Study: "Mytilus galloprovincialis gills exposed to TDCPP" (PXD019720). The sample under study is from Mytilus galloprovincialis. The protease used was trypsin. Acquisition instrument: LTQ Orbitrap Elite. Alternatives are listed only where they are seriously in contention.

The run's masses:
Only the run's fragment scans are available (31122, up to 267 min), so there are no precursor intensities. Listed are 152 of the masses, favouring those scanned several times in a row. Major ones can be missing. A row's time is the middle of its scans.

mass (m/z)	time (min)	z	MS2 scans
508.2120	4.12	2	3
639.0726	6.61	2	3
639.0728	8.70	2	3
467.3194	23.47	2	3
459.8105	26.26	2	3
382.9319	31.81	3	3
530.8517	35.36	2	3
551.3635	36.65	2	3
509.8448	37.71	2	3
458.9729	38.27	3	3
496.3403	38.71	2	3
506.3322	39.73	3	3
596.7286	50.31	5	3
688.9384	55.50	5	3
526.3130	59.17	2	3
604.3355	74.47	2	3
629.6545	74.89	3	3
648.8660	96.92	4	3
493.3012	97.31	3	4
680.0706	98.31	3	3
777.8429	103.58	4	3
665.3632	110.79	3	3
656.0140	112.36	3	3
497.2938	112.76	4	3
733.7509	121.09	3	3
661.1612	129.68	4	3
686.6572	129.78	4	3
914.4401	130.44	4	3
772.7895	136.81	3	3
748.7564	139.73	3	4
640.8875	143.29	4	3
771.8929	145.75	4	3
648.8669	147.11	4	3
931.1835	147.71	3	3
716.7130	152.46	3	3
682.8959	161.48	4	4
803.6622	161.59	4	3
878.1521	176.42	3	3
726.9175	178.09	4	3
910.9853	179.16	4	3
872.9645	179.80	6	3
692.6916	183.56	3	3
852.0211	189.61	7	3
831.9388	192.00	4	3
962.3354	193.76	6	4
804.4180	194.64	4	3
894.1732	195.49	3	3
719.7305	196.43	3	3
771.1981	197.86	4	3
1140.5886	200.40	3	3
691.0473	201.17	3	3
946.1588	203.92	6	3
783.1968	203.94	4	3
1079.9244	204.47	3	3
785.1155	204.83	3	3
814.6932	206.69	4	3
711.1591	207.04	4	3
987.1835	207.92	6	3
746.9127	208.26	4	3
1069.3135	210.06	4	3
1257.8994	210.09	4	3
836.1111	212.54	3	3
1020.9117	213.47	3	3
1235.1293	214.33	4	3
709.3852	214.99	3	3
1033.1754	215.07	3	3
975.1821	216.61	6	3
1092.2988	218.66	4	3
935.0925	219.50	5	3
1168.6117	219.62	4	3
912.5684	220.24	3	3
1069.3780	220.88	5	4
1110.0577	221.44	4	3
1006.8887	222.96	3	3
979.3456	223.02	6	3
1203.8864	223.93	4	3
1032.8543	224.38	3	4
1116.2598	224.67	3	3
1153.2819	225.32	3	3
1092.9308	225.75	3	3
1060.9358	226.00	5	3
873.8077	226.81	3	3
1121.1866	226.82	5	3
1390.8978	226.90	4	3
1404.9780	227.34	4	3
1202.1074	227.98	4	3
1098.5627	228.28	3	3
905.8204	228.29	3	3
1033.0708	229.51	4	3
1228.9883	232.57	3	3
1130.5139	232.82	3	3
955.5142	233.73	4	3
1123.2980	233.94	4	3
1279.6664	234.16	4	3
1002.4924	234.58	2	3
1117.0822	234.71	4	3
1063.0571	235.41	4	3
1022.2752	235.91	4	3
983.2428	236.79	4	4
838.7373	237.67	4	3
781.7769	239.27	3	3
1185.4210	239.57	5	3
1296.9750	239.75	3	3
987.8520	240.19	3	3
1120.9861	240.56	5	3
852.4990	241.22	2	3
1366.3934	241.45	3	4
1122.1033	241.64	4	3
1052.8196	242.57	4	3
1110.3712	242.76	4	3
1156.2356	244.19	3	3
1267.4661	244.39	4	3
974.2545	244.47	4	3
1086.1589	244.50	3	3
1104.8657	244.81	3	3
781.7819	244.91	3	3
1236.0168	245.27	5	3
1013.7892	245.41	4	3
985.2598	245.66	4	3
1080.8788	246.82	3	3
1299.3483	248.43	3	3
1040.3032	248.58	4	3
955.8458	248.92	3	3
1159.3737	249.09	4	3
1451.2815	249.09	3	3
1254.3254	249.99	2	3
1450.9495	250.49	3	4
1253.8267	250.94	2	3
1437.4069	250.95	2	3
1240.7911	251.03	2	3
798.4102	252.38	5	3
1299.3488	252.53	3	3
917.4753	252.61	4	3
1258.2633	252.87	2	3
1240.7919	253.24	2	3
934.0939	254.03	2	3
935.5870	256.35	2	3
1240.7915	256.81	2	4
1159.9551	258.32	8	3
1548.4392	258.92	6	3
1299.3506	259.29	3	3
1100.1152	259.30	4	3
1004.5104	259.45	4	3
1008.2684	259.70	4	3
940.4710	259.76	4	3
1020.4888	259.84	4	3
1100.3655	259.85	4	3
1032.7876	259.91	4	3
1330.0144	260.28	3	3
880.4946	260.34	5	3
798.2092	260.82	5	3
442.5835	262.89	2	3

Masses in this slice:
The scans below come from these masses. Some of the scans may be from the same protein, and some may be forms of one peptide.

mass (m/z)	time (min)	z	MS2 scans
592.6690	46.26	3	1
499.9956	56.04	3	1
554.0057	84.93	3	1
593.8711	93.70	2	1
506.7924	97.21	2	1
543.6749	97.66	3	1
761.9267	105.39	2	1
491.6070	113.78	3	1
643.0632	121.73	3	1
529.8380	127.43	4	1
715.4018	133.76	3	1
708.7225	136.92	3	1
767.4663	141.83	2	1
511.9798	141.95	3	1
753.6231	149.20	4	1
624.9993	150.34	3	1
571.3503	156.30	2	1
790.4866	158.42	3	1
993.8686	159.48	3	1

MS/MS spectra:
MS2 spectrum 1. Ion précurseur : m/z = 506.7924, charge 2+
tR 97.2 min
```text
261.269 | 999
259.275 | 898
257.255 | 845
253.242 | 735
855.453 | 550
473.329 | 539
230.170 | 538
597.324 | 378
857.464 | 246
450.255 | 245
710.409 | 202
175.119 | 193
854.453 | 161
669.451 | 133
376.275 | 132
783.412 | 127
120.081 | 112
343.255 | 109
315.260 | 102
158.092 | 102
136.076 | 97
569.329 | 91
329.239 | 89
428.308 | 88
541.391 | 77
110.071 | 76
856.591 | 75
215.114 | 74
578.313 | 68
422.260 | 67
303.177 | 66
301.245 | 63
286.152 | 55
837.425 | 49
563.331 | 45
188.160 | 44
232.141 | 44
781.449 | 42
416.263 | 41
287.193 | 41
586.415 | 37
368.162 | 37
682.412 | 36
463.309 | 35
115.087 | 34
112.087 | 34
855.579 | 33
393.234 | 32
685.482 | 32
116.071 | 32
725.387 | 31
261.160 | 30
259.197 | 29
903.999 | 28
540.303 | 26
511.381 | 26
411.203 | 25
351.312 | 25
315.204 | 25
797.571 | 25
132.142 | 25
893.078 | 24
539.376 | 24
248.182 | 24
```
Ions assigned: [(175.119, "y1 +R"), (232.141, "y2 +G"), (303.177, "y3 +A"), (416.263, "y4 +L"), (563.331, "y5 +F"), (287.193, "b1 +[TMT6plex]-G"), (450.255, "b2 +Y"), (597.324, "b3 +F"), (710.409, "b4 +L"), (781.449, "b5 +A"), (158.092, "y1-NH3"), (215.114, "y2-NH3"), (286.152, "y3-NH3"), (259.197, "a1"), (422.260, "a2"), (569.329, "a3"), (682.412, "a4"), (112.087, "imm R-NH3"), (120.081, "imm F"), (136.076, "imm Y"), (230.170, "tag ion")]
Top candidate: [TMT6plex]-GYFLAGR (confidence 0.99)
Protein: Solute carrier family 5 (Sodium/glucose cotransporter), member 1 (MGAL_10B021352, A0A8B6HP98)

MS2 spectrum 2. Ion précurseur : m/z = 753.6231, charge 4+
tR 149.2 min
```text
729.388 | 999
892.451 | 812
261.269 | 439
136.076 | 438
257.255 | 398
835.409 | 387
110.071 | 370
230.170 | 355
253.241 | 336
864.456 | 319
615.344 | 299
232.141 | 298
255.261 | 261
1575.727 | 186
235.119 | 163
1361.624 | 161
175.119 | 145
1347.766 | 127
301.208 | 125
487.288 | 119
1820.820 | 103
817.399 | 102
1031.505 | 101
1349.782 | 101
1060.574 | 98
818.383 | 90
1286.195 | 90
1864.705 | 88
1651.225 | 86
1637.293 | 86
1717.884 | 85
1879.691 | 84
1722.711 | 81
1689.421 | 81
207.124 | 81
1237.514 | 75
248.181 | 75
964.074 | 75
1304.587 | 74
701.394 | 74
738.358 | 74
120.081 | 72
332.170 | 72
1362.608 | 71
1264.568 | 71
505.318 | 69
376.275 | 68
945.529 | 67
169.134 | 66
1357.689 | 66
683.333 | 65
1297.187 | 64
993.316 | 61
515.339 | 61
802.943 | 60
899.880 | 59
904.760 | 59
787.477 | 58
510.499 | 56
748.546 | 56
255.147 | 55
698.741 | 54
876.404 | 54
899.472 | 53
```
Ions assigned: [(175.119, "y1 +R"), (232.141, "y2 +G"), (738.358, "y6"), (835.409, "y7 +P"), (301.208, "b1 +[TMT6plex]-A"), (487.288, "b2 +W"), (615.344, "b3 +Q"), (729.388, "b4 +N"), (892.451, "b5 +Y"), (817.399, "y7-H2O"), (818.383, "y7-NH3"), (1031.505, "y9-NH3"), (1575.727, "y14-NH3"), (701.394, "a4"), (864.456, "a5"), (207.124, "internal PH-CO"), (235.119, "internal PH"), (332.170, "internal PPH"), (110.071, "imm H"), (120.081, "imm F"), (136.076, "imm Y"), (230.170, "tag ion")]
Top candidate: [TMT6plex]-AWQNYPVPPHPGQFDGRPPFFDGR (confidence 0.90)
Protein: BAT2 N-terminal domain-containing protein (MGAL_10B025480, A0A8B6FTL8)

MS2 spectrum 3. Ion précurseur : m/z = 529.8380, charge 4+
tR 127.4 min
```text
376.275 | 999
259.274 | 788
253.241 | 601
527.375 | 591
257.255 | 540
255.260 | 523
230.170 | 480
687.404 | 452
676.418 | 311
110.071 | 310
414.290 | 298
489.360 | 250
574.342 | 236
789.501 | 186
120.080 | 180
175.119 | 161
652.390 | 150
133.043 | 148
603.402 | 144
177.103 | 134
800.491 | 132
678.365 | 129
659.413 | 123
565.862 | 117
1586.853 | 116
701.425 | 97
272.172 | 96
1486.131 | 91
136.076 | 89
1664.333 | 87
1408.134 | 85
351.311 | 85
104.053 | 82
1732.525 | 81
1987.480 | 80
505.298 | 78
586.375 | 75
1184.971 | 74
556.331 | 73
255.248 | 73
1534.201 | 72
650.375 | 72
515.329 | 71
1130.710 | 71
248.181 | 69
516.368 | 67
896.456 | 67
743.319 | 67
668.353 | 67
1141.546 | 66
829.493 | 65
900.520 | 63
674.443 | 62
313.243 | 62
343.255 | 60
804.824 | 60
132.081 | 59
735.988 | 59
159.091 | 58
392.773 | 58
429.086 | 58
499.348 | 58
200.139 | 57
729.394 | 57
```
Ions assigned: [(376.275, "y1 +K[TMT6plex]"), (489.360, "y2 +I"), (603.402, "y3 +N"), (674.443, "y4 +A"), (343.255, "b1 +[TMT6plex]-L"), (1130.710, "b6"), (565.862, "b6^2"), (586.375, "y3-NH3"), (230.170, "tag ion")]
Top candidate: [TMT6plex]-LK[TMT6plex]SELTVVNANIK[TMT6plex] (confidence 0.99)
Protein: VHS domain-containing protein (MGAL_10B055244, A0A8B6DJ40)

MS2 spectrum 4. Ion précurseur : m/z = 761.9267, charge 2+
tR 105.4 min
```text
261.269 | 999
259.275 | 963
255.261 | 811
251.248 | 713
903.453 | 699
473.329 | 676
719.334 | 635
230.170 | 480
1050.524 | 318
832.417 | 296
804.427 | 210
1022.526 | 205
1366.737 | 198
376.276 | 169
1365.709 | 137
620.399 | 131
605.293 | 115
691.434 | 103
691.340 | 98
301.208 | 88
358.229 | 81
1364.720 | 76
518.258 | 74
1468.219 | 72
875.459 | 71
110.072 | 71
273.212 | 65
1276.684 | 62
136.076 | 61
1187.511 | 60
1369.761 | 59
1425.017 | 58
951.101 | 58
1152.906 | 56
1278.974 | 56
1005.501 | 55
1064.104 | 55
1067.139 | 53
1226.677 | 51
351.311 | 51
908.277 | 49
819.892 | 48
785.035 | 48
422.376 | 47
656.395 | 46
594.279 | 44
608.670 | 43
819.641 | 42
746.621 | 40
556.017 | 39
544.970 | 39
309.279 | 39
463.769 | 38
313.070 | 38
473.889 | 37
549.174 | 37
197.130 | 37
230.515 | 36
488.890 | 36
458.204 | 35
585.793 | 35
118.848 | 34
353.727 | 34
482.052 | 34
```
Ions assigned: [(376.276, "y1 +K[TMT6plex]"), (473.329, "y2 +P"), (620.399, "y3 +F"), (691.434, "y4 +A"), (301.208, "b1 +[TMT6plex]-A"), (358.229, "b2 +G"), (518.258, "b3 +C[Carbamidomethyl]"), (605.293, "b4 +S"), (719.334, "b5 +N"), (832.417, "b6 +I"), (903.453, "b7 +A"), (1050.524, "b8 +F"), (273.212, "a1"), (691.340, "a5"), (804.427, "a6"), (875.459, "a7"), (1022.526, "a8"), (230.170, "tag ion")]
Top candidate: [TMT6plex]-AGC[Carbamidomethyl]SNIAFPK[TMT6plex] (confidence 0.99)
Protein: Solute carrier family 5 (Sodium/glucose cotransporter), member 1 (MGAL_10B021352, A0A8B6HP98)

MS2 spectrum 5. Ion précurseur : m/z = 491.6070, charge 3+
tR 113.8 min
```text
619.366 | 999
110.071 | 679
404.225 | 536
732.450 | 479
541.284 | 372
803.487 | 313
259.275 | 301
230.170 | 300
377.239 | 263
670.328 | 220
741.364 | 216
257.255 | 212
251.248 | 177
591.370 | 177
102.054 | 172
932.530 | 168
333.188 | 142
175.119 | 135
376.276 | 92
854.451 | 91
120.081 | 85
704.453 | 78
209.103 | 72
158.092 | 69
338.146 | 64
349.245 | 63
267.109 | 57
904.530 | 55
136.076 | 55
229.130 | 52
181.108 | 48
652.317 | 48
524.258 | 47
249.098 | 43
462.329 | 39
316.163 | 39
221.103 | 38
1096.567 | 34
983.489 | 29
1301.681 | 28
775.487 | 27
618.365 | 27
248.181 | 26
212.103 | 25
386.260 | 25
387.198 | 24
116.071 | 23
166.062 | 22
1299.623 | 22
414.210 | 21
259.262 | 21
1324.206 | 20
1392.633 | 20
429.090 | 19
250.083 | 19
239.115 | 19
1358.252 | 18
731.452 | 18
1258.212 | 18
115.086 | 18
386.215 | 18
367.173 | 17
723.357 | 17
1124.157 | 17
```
Ions assigned: [(175.119, "y1 +R"), (333.188, "y3 +SA"), (404.225, "y4 +A"), (541.284, "y5 +H"), (670.328, "y6 +E"), (741.364, "y7 +A"), (854.451, "y8 +L"), (983.489, "y9 +E"), (1096.567, "y10 +L"), (377.239, "b1 +[TMT6plex]-F"), (619.366, "b3 +LE"), (732.450, "b4 +L"), (803.487, "b5 +A"), (932.530, "b6 +E"), (158.092, "y1-NH3"), (229.130, "y2-NH3"), (316.163, "y3-NH3"), (386.215, "y4-H2O"), (387.198, "y4-NH3"), (524.258, "y5-NH3"), (652.317, "y6-H2O"), (723.357, "y7-H2O"), (349.245, "a1"), (462.329, "a2"), (591.370, "a3"), (704.453, "a4"), (775.487, "a5"), (904.530, "a6"), (181.108, "internal HA-CO"), (209.103, "internal HA"), (239.115, "internal EH-CO"), (249.098, "internal EH-H2O"), (267.109, "internal EH"), (338.146, "internal AEH"), (367.173, "internal HASA"), (102.054, "imm E"), (110.071, "imm H"), (120.081, "imm F"), (230.170, "tag ion")]
Top candidate: [TMT6plex]-FLELAEHASAR (confidence 0.99)
Protein: Tetratricopeptide repeat protein 21B (MGAL_10B001144, A0A8B6C4R0)

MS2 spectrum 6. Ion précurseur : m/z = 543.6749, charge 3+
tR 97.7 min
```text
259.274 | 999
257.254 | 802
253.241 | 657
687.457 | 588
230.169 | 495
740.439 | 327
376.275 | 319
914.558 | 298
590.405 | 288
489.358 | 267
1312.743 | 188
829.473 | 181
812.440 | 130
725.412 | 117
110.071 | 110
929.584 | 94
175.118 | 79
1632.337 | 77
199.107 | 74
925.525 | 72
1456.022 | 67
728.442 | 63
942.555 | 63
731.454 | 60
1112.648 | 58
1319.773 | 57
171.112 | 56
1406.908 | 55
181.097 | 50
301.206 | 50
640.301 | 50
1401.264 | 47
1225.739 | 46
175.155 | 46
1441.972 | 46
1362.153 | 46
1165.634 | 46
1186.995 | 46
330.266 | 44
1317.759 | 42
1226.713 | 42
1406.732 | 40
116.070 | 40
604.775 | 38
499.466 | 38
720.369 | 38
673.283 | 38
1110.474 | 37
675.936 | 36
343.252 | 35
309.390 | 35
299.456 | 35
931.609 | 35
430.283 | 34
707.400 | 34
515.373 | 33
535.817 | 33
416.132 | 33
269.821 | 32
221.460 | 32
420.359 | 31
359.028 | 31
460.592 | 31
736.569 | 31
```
Ions assigned: [(376.275, "y1 +K[TMT6plex]"), (489.358, "y2 +I"), (590.405, "y3 +T"), (687.457, "y4 +P"), (343.252, "b1 +[TMT6plex]-I"), (829.473, "b5"), (942.555, "b6 +I"), (1112.648, "y8-H2O"), (725.412, "b4-NH3"), (812.440, "b5-NH3"), (925.525, "b6-NH3"), (914.558, "a6"), (230.169, "tag ion")]
Top candidate: [TMT6plex]-IRQDSIPTIK[TMT6plex] (confidence 0.99)
Protein: RRM domain-containing protein (MGAL_10B048552, A0A8B6E7S3)

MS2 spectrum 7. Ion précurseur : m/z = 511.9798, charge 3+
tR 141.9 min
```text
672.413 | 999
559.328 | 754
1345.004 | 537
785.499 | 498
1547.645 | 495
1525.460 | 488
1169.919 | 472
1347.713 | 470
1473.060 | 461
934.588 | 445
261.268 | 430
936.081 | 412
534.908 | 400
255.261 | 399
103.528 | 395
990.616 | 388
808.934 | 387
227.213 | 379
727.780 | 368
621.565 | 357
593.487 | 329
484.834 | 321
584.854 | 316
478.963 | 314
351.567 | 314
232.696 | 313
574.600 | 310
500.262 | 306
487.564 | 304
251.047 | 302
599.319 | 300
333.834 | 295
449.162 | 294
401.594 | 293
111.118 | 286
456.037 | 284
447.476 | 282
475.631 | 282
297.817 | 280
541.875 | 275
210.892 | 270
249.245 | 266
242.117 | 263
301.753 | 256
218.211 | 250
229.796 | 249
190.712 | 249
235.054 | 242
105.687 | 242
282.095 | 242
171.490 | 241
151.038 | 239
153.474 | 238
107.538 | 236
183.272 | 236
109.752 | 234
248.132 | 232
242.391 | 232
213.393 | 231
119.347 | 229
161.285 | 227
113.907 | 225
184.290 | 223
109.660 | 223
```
Ions assigned: [(559.328, "b3 +[TMT6plex]-LES"), (672.413, "b4 +I"), (785.499, "b5 +I")]
Top candidate: [TMT6plex]-LESIIASSAGK[TMT6plex] (confidence 0.80)
Protein: Thioredoxin 1 (MGAL_10B034854, A0A8B6E8Z9), if the peptide is right

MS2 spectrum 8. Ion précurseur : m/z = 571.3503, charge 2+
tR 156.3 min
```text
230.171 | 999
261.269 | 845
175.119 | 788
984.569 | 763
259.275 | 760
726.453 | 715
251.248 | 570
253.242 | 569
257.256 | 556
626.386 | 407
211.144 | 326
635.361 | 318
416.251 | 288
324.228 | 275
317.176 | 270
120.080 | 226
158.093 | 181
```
Ions assigned: [(175.119, "y1 +R"), (726.453, "y6"), (416.251, "b1 +[TMT6plex]-W"), (626.386, "b3 +PL"), (158.093, "y1-NH3"), (324.228, "internal PLI"), (230.171, "tag ion")]
Top candidate: [TMT6plex]-WPLIIDR (confidence 0.90)
Protein: IQ motif and ankyrin repeat domain-containing protein (MGAL_10B043420, A0A8B6H684)

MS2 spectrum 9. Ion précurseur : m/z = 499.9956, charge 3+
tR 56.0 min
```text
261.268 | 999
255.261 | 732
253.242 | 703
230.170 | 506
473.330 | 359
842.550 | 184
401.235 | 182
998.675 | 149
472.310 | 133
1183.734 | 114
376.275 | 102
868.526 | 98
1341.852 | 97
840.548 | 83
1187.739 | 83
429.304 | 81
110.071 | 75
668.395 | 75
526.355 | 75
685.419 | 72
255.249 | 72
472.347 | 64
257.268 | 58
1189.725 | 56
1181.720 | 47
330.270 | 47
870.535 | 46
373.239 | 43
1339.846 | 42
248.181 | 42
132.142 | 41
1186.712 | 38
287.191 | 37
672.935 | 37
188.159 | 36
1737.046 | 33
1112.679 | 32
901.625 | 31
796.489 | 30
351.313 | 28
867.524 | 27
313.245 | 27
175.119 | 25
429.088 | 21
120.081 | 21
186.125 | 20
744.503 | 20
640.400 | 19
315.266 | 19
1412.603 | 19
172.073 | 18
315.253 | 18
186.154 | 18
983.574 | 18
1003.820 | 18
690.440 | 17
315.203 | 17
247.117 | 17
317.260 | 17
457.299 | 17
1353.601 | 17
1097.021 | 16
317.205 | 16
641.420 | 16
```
Ions assigned: [(376.275, "y1 +K[TMT6plex]"), (473.330, "y2 +P"), (901.625, "y4 +AK[TMT6plex]"), (998.675, "y5 +P"), (287.191, "b1 +[TMT6plex]-G"), (401.235, "b2 +N"), (668.395, "b5 +VPA"), (373.239, "a2"), (472.310, "a3"), (640.400, "a5"), (230.170, "tag ion")]
Top candidate: [TMT6plex]-GNVPAK[TMT6plex]PK[TMT6plex] (confidence 0.99)
Protein: IQ motif and ankyrin repeat domain-containing protein (MGAL_10B043420, A0A8B6H684)

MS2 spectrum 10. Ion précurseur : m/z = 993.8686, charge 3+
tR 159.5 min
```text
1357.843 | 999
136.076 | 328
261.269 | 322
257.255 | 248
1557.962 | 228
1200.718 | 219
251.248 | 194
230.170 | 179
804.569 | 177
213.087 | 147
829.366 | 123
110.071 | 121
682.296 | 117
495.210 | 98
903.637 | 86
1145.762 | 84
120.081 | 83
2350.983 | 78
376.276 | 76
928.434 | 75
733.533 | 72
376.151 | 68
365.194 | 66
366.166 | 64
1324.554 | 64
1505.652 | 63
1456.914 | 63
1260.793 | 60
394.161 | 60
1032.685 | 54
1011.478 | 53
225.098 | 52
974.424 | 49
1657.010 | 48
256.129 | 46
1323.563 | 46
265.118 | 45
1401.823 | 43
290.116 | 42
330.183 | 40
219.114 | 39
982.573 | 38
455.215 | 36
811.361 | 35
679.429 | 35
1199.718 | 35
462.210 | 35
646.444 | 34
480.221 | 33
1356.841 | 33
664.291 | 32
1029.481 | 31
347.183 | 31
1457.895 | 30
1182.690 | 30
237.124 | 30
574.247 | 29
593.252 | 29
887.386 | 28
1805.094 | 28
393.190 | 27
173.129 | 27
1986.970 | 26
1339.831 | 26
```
Ions assigned: [(376.276, "y1 +K[TMT6plex]"), (733.533, "y2 +K[TMT6plex]"), (804.569, "y3 +A"), (903.637, "y4 +V"), (1032.685, "y5 +E"), (1145.762, "y6 +L"), (1260.793, "y7 +D"), (1357.843, "y8 +P"), (679.429, "y8^2"), (1456.914, "y9 +V"), (1557.962, "y10 +T"), (394.161, "b3 +[Acetyl]-STY"), (495.210, "b4 +T"), (887.386, "b8"), (974.424, "b9 +S"), (1323.563, "b12 +MAF"), (1339.831, "y8-H2O"), (213.087, "b2-H2O"), (376.151, "b3-H2O"), (574.247, "b5-H2O"), (366.166, "a3"), (219.114, "internal AF"), (225.098, "internal HS"), (237.124, "internal TY-CO"), (256.129, "internal TPG"), (265.118, "internal TY"), (290.116, "internal SMA"), (393.190, "internal PGTH"), (455.215, "internal PDLE"), (480.221, "internal PGTHS"), (110.071, "imm H"), (120.081, "imm F"), (136.076, "imm Y"), (230.170, "tag ion")]
Top candidate: [Acetyl]-STYTPGTHSMAFVTVPDLEVAK[TMT6plex]K[TMT6plex] (confidence 0.99)
Protein: Periplasmic divalent cation tolerance protein (MGAL_10B025491, A0A8B6HSX7)

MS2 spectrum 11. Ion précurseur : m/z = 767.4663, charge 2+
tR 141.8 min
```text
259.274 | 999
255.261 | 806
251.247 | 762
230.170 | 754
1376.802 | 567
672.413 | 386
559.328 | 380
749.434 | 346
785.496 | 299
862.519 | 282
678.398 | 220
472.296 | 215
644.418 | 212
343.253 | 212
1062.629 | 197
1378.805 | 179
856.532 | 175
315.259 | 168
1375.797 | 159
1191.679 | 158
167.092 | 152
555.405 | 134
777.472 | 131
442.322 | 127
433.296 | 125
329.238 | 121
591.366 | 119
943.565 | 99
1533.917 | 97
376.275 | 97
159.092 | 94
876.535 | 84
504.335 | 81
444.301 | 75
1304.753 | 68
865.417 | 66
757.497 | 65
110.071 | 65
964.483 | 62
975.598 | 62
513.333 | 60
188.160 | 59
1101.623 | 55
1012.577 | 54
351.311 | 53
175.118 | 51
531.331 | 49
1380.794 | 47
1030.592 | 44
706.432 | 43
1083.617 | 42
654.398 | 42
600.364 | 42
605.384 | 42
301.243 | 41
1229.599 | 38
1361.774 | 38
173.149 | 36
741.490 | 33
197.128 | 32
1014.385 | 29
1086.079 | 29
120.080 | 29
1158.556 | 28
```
Ions assigned: [(376.275, "y1 +K[TMT6plex]"), (433.296, "y2 +G"), (504.335, "y3 +A"), (591.366, "y4 +S"), (678.398, "y5 +S"), (749.434, "y6 +A"), (862.519, "y7 +I"), (975.598, "y8 +I"), (1062.629, "y9 +S"), (1191.679, "y10 +E"), (343.253, "b1 +[TMT6plex]-L"), (472.296, "b2 +E"), (559.328, "b3 +S"), (672.413, "b4 +I"), (785.496, "b5 +I"), (856.532, "b6 +A"), (943.565, "b7 +S"), (1030.592, "b8 +S"), (654.398, "b4-H2O"), (1083.617, "b9-H2O"), (315.259, "a1"), (444.301, "a2"), (531.331, "a3"), (644.418, "a4"), (757.497, "a5"), (1533.917, "p"), (230.170, "tag ion")]
Top candidate: [TMT6plex]-LESIIASSAGK[TMT6plex] (confidence 0.99)
Protein: Thioredoxin 1 (MGAL_10B034854, A0A8B6E8Z9)

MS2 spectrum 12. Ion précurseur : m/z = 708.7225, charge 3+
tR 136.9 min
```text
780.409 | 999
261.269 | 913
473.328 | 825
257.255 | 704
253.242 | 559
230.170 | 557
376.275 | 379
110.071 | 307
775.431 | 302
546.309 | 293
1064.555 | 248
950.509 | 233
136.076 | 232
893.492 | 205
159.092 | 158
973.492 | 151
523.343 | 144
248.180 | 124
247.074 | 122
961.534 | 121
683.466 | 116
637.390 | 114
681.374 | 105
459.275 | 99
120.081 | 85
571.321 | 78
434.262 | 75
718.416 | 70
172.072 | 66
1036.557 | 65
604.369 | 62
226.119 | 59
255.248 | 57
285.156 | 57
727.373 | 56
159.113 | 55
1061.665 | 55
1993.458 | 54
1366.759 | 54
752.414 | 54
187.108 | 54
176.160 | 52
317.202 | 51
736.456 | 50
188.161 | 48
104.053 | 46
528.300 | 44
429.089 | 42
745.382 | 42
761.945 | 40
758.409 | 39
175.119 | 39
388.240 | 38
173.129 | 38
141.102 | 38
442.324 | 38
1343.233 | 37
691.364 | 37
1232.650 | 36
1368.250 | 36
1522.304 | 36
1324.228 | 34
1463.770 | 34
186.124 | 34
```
Ions assigned: [(376.275, "y1 +K[TMT6plex]"), (473.328, "y2 +P"), (604.369, "y3 +M"), (718.416, "y4 +N"), (775.431, "y5 +G"), (961.534, "y7 +SV"), (317.202, "b1 +[TMT6plex]-S"), (388.240, "b2 +A"), (459.275, "b3 +A"), (546.309, "b4 +S"), (780.409, "b6 +YA"), (893.492, "b7 +L"), (950.509, "b8 +G"), (1064.555, "b9 +N"), (758.409, "y5-NH3"), (528.300, "b4-H2O"), (691.364, "b5-H2O"), (1232.650, "b11-H2O"), (752.414, "a6"), (1036.557, "a9"), (159.113, "internal VS-CO"), (172.072, "internal GN"), (187.108, "internal VS"), (285.156, "internal LGN"), (104.053, "imm M"), (136.076, "imm Y"), (230.170, "tag ion")]
Top candidate: [TMT6plex]-SAASYALGNVSVGNMPK[TMT6plex] (confidence 0.99)
Protein: Cullin-associated NEDD8-dissociated protein 1 (MGAL_10B048999, A0A8B6GZC3)

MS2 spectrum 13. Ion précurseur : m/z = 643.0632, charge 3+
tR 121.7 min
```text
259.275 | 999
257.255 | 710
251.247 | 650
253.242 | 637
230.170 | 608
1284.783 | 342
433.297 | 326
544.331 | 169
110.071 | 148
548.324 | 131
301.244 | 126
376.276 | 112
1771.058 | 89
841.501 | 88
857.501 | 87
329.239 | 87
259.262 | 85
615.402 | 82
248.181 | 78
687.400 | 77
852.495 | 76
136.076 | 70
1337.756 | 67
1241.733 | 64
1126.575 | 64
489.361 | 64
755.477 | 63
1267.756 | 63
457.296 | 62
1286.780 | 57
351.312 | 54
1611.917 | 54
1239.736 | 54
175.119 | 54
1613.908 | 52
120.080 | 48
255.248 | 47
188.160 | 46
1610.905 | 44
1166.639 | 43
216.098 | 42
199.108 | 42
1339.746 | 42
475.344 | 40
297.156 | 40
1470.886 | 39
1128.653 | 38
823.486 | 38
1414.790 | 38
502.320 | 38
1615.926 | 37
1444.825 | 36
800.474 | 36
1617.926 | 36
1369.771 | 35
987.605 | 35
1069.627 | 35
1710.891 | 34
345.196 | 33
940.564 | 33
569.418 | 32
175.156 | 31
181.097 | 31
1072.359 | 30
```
Ions assigned: [(376.276, "y1 +K[TMT6plex]"), (433.297, "y2 +G"), (548.324, "y3 +N[Deamidated]"), (1284.783, "y10"), (1470.886, "y12 +SV"), (329.239, "b1 +[TMT6plex]-V"), (457.296, "b2 +Q"), (544.331, "b3 +S"), (841.501, "b6 +VPT"), (940.564, "b7 +V"), (687.400, "y4-NH3"), (857.501, "y6-NH3"), (1267.756, "y10-NH3"), (823.486, "b6-H2O"), (301.244, "a1"), (230.170, "tag ion")]
Top candidate: [TMT6plex]-VQSVPTVLGIRN[Deamidated]GK[TMT6plex] (confidence 0.99)
Protein: Thioredoxin 1 (MGAL_10B034854, A0A8B6E8Z9)

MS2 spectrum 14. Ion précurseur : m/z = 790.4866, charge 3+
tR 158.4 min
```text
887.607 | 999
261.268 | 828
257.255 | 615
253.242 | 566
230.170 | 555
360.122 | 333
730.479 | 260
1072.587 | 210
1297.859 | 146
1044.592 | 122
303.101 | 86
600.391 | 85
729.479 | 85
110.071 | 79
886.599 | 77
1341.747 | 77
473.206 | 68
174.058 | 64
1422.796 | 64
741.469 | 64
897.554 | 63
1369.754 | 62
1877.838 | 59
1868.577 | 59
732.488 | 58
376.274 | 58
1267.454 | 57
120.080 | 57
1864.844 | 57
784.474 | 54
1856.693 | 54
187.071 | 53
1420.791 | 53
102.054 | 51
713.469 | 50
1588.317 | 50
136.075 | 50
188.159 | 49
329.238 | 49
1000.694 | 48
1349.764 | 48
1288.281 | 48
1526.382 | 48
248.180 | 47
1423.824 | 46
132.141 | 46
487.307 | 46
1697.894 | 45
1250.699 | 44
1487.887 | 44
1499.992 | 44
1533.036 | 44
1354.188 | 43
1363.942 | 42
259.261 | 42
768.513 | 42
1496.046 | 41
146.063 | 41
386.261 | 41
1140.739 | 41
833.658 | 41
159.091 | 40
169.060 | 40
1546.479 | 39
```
Ions assigned: [(376.274, "y1 +K[TMT6plex]"), (887.607, "y4 +PGK[TMT6plex]"), (1000.694, "y5 +I"), (1297.859, "y8 +PSL"), (174.058, "b1 +[Acetyl]-M"), (303.101, "b2 +E"), (360.122, "b3 +G"), (473.206, "b4 +I"), (1072.587, "b7 +LEK[TMT6plex]"), (1369.754, "b10 +PSL"), (146.063, "a1"), (1044.592, "a7"), (784.474, "p-H2O^3"), (600.391, "internal LEK[TMT6plex]"), (102.054, "imm E"), (230.170, "tag ion")]
Top candidate: [Acetyl]-MEGILEK[TMT6plex]PSLIPGK[TMT6plex]K[TMT6plex] (confidence 0.99)
Protein: PH domain-containing protein (MGAL_10B059116, A0A8B6G8F8)

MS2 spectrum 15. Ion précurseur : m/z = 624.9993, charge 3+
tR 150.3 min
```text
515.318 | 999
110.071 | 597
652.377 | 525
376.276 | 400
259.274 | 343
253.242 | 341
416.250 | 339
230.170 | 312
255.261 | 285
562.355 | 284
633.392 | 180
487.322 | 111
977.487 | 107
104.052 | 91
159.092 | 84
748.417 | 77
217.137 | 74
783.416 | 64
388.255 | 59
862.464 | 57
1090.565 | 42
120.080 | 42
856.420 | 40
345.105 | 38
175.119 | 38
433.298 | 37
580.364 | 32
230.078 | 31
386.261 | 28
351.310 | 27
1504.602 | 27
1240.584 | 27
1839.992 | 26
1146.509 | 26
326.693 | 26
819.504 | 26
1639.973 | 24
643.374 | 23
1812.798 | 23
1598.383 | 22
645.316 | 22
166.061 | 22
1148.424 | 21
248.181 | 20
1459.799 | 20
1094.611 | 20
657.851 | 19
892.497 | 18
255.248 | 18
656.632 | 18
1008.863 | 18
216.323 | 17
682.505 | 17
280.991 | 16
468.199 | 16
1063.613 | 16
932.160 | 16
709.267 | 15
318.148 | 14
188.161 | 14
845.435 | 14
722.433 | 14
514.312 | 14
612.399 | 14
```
Ions assigned: [(376.276, "y1 +K[TMT6plex]"), (562.355, "y2 +W"), (633.392, "y3 +A"), (748.417, "y4 +D"), (862.464, "y5 +N"), (977.487, "y6 +D"), (1090.565, "y7 +I"), (416.250, "b1 +[TMT6plex]-W"), (515.318, "b2 +V"), (652.377, "b3 +H"), (326.693, "b3^2"), (783.416, "b4 +M"), (845.435, "y5-NH3"), (388.255, "a1"), (487.322, "a2"), (230.078, "internal DN"), (345.105, "internal DND"), (104.052, "imm M"), (110.071, "imm H"), (159.092, "imm W"), (230.170, "tag ion")]
Top candidate: [TMT6plex]-WVHMIDNDAWK[TMT6plex] (confidence 0.99)
Protein: Uncharacterized protein (MGAL_10B003754, A0A8B6D6S3)

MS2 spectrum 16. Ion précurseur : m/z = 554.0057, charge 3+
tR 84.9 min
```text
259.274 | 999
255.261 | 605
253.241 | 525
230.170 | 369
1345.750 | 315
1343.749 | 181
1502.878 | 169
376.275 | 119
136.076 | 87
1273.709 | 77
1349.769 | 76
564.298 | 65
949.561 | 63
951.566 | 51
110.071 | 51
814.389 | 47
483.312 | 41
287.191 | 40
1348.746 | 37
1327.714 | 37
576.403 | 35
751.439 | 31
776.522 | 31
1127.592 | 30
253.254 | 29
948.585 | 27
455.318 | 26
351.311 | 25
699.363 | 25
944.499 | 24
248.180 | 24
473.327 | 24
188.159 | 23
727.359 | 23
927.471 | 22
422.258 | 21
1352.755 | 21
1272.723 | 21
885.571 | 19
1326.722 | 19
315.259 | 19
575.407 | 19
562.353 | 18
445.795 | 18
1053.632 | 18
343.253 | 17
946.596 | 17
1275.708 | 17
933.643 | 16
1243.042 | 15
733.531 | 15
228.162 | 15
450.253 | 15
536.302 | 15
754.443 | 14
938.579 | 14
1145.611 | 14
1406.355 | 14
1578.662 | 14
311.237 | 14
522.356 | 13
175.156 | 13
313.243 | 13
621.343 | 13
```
Ions assigned: [(376.275, "y1 +K[TMT6plex]"), (733.531, "y2 +K[TMT6plex]"), (933.643, "y4 +SL"), (287.191, "b1 +[TMT6plex]-G"), (450.253, "b2 +Y"), (564.298, "b3 +N"), (727.359, "b4 +Y"), (814.389, "b5 +S"), (927.471, "b6 +L"), (422.258, "a2"), (536.302, "a3"), (699.363, "a4"), (136.076, "imm Y"), (230.170, "tag ion")]
Top candidate: [TMT6plex]-GYNYSLK[TMT6plex]K[TMT6plex] (confidence 0.90)
Protein: Fibrinogen C-terminal domain-containing protein (MGAL_10B038501, A0A8B6G6L1)

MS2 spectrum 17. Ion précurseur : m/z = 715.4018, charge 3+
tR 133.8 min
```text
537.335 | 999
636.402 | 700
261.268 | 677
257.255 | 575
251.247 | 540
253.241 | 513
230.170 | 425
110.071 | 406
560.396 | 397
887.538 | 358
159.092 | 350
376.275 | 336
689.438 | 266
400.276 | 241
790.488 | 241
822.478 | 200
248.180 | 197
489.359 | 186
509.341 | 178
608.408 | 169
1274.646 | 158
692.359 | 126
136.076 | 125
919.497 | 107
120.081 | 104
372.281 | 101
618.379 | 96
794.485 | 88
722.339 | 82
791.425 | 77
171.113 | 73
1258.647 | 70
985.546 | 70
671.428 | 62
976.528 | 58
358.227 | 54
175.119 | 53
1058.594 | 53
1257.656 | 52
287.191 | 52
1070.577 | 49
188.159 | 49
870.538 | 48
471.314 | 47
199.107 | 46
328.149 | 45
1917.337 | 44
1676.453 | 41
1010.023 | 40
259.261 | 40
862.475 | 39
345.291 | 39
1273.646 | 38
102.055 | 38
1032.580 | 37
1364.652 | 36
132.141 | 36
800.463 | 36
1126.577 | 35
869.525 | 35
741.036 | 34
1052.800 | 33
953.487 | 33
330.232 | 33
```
Ions assigned: [(376.275, "y1 +K[TMT6plex]"), (489.359, "y2 +L"), (560.396, "y3 +A"), (689.438, "y4 +E"), (790.488, "y5 +T"), (887.538, "y6 +P"), (1058.594, "y8 +GN"), (287.191, "b1 +[TMT6plex]-G"), (400.276, "b2 +L"), (537.335, "b3 +H"), (636.402, "b4 +V"), (822.478, "b5 +W"), (985.546, "b6 +Y"), (1257.656, "b9 +TGN"), (671.428, "y4-H2O"), (869.525, "y6-H2O"), (372.281, "a2"), (509.341, "a3"), (608.408, "a4"), (794.485, "a5"), (171.113, "internal PT-CO"), (199.107, "internal PT"), (328.149, "internal PTE"), (102.055, "imm E"), (110.071, "imm H"), (136.076, "imm Y"), (159.092, "imm W"), (230.170, "tag ion")]
Top candidate: [TMT6plex]-GLHVWYTGNPTEALK[TMT6plex] (confidence 0.99)
Protein: Tetratricopeptide repeat protein 21B (MGAL_10B001144, A0A8B6C4R0)

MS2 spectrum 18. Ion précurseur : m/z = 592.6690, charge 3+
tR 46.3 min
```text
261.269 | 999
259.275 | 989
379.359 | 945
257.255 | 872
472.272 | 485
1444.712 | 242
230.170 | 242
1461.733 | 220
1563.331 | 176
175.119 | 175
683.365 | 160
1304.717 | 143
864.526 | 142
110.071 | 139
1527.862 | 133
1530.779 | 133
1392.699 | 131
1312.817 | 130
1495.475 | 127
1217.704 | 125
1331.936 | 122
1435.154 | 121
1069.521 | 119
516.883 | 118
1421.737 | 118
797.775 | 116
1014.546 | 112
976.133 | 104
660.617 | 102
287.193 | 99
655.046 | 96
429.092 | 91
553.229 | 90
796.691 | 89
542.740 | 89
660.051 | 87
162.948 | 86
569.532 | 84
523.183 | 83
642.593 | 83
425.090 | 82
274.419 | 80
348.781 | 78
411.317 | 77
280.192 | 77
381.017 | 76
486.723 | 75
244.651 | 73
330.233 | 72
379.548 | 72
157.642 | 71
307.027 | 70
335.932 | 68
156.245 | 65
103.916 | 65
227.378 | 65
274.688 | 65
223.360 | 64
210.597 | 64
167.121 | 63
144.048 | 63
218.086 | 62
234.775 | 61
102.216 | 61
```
Ions assigned: [(175.119, "y1 +R"), (864.526, "y5"), (1304.717, "y9"), (287.193, "b1 +[TMT6plex]-G"), (472.272, "b3 +AN"), (683.365, "b5 +PN"), (330.233, "a2"), (230.170, "tag ion")]
Top candidate: [TMT6plex]-GANPNTQGQFK[TMT6plex]R (confidence 0.90)
Protein: IQ motif and ankyrin repeat domain-containing protein (MGAL_10B043420, A0A8B6H684)

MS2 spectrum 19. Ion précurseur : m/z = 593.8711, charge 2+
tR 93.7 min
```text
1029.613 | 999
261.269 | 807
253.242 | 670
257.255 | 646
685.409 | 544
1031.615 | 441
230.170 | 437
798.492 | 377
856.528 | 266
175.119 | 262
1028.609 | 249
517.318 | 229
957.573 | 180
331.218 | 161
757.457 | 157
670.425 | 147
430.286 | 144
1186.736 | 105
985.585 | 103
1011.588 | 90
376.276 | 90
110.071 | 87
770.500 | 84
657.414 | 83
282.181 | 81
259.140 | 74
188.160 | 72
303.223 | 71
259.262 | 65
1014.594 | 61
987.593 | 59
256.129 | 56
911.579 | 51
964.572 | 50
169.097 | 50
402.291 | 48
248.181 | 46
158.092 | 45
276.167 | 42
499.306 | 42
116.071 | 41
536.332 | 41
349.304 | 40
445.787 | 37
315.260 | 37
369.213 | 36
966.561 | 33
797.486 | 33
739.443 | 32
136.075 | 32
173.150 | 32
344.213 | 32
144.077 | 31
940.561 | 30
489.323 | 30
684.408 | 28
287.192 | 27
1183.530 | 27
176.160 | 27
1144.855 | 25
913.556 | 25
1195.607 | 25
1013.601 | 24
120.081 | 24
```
Ions assigned: [(175.119, "y1 +R"), (276.167, "y2 +T"), (287.192, "y5^2 +ALI"), (670.425, "y6 +P"), (757.457, "y7 +S"), (856.528, "y8 +V"), (331.218, "b1 +[TMT6plex]-T"), (430.286, "b2 +V"), (517.318, "b3 +S"), (685.409, "b5 +PA"), (798.492, "b6 +L"), (911.579, "b7 +I"), (158.092, "y1-NH3"), (259.140, "y2-NH3"), (739.443, "y7-H2O"), (499.306, "b3-H2O"), (303.223, "a1"), (402.291, "a2"), (489.323, "a3"), (657.414, "a5"), (770.500, "a6"), (1186.736, "p"), (256.129, "internal SPA"), (282.181, "internal PAL"), (369.213, "internal SPAL"), (230.170, "tag ion")]
Top candidate: [TMT6plex]-TVSPALITR (confidence 0.99)
Protein: Cullin-associated NEDD8-dissociated protein 1 (MGAL_10B048999, A0A8B6GZC3)

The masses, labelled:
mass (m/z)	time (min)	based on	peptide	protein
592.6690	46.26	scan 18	[TMT6plex]-GANPNTQGQFK[TMT6plex]R	IQ motif and ankyrin repeat domain-containing protein (A0A8B6H684)
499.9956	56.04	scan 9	[TMT6plex]-GNVPAK[TMT6plex]PK[TMT6plex]	IQ motif and ankyrin repeat domain-containing protein (A0A8B6H684)
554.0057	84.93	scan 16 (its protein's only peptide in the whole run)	[TMT6plex]-GYNYSLK[TMT6plex]K[TMT6plex]	Fibrinogen C-terminal domain-containing protein (A0A8B6G6L1) (rests on one peptide)
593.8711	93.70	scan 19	[TMT6plex]-TVSPALITR	Cullin-associated NEDD8-dissociated protein 1 (A0A8B6GZC3)
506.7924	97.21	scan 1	[TMT6plex]-GYFLAGR	Solute carrier family 5 (Sodium/glucose cotransporter), member 1 (A0A8B6HP98)
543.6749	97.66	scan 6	[TMT6plex]-IRQDSIPTIK[TMT6plex]	RRM domain-containing protein (A0A8B6E7S3)
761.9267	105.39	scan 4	[TMT6plex]-AGC[Carbamidomethyl]SNIAFPK[TMT6plex]	Solute carrier family 5 (Sodium/glucose cotransporter), member 1 (A0A8B6HP98)
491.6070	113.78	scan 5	[TMT6plex]-FLELAEHASAR	Tetratricopeptide repeat protein 21B (A0A8B6C4R0)
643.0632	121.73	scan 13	[TMT6plex]-VQSVPTVLGIRN[Deamidated]GK[TMT6plex]	Thioredoxin 1 (A0A8B6E8Z9)
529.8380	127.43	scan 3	[TMT6plex]-LK[TMT6plex]SELTVVNANIK[TMT6plex]	VHS domain-containing protein (A0A8B6DJ40)
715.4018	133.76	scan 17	[TMT6plex]-GLHVWYTGNPTEALK[TMT6plex]	Tetratricopeptide repeat protein 21B (A0A8B6C4R0)
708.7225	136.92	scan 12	[TMT6plex]-SAASYALGNVSVGNMPK[TMT6plex]	Cullin-associated NEDD8-dissociated protein 1 (A0A8B6GZC3)
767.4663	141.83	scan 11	[TMT6plex]-LESIIASSAGK[TMT6plex]	Thioredoxin 1 (A0A8B6E8Z9)
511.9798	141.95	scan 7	[TMT6plex]-LESIIASSAGK[TMT6plex] (uncertain)	Thioredoxin 1 (A0A8B6E8Z9), if the peptide is right
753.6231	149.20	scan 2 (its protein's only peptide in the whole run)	[TMT6plex]-AWQNYPVPPHPGQFDGRPPFFDGR	BAT2 N-terminal domain-containing protein (A0A8B6FTL8) (rests on one peptide)
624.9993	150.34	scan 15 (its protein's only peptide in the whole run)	[TMT6plex]-WVHMIDNDAWK[TMT6plex]	Uncharacterized protein (A0A8B6D6S3) (rests on one peptide)
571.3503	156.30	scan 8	[TMT6plex]-WPLIIDR	IQ motif and ankyrin repeat domain-containing protein (A0A8B6H684)
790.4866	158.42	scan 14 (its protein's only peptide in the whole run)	[Acetyl]-MEGILEK[TMT6plex]PSLIPGK[TMT6plex]K[TMT6plex]	PH domain-containing protein (A0A8B6G8F8) (rests on one peptide)
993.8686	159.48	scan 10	[Acetyl]-STYTPGTHSMAFVTVPDLEVAK[TMT6plex]K[TMT6plex]	Periplasmic divalent cation tolerance protein (A0A8B6HSX7)

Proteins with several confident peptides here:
- Scans 1 and 4: 2 peptides of Solute carrier family 5 (Sodium/glucose cotransporter), member 1 (MGAL_10B021352, A0A8B6HP98). These scans cover residues 42-48 and 348-357 of its 653 residues.
- Scans 5 and 17: 2 peptides of Tetratricopeptide repeat protein 21B (MGAL_10B001144, A0A8B6C4R0). These scans cover residues 1041-1051 and 1063-1077 of its 1203 residues.
- Scans 8, 9 and 18: 3 peptides of IQ motif and ankyrin repeat domain-containing protein (MGAL_10B043420, A0A8B6H684). These scans cover residues 34-41, 201-212 and 419-425 of its 562 residues.
- Scans 11 and 13: 2 peptides of Thioredoxin 1 (MGAL_10B034854, A0A8B6E8Z9). These scans cover residues 134-144 and 164-177 of its 200 residues. Scan 7 may belong here too.
- Scans 12 and 19: 2 peptides of Cullin-associated NEDD8-dissociated protein 1 (MGAL_10B048999, A0A8B6GZC3). These scans cover residues 327-335 and 840-856 of its 1203 residues.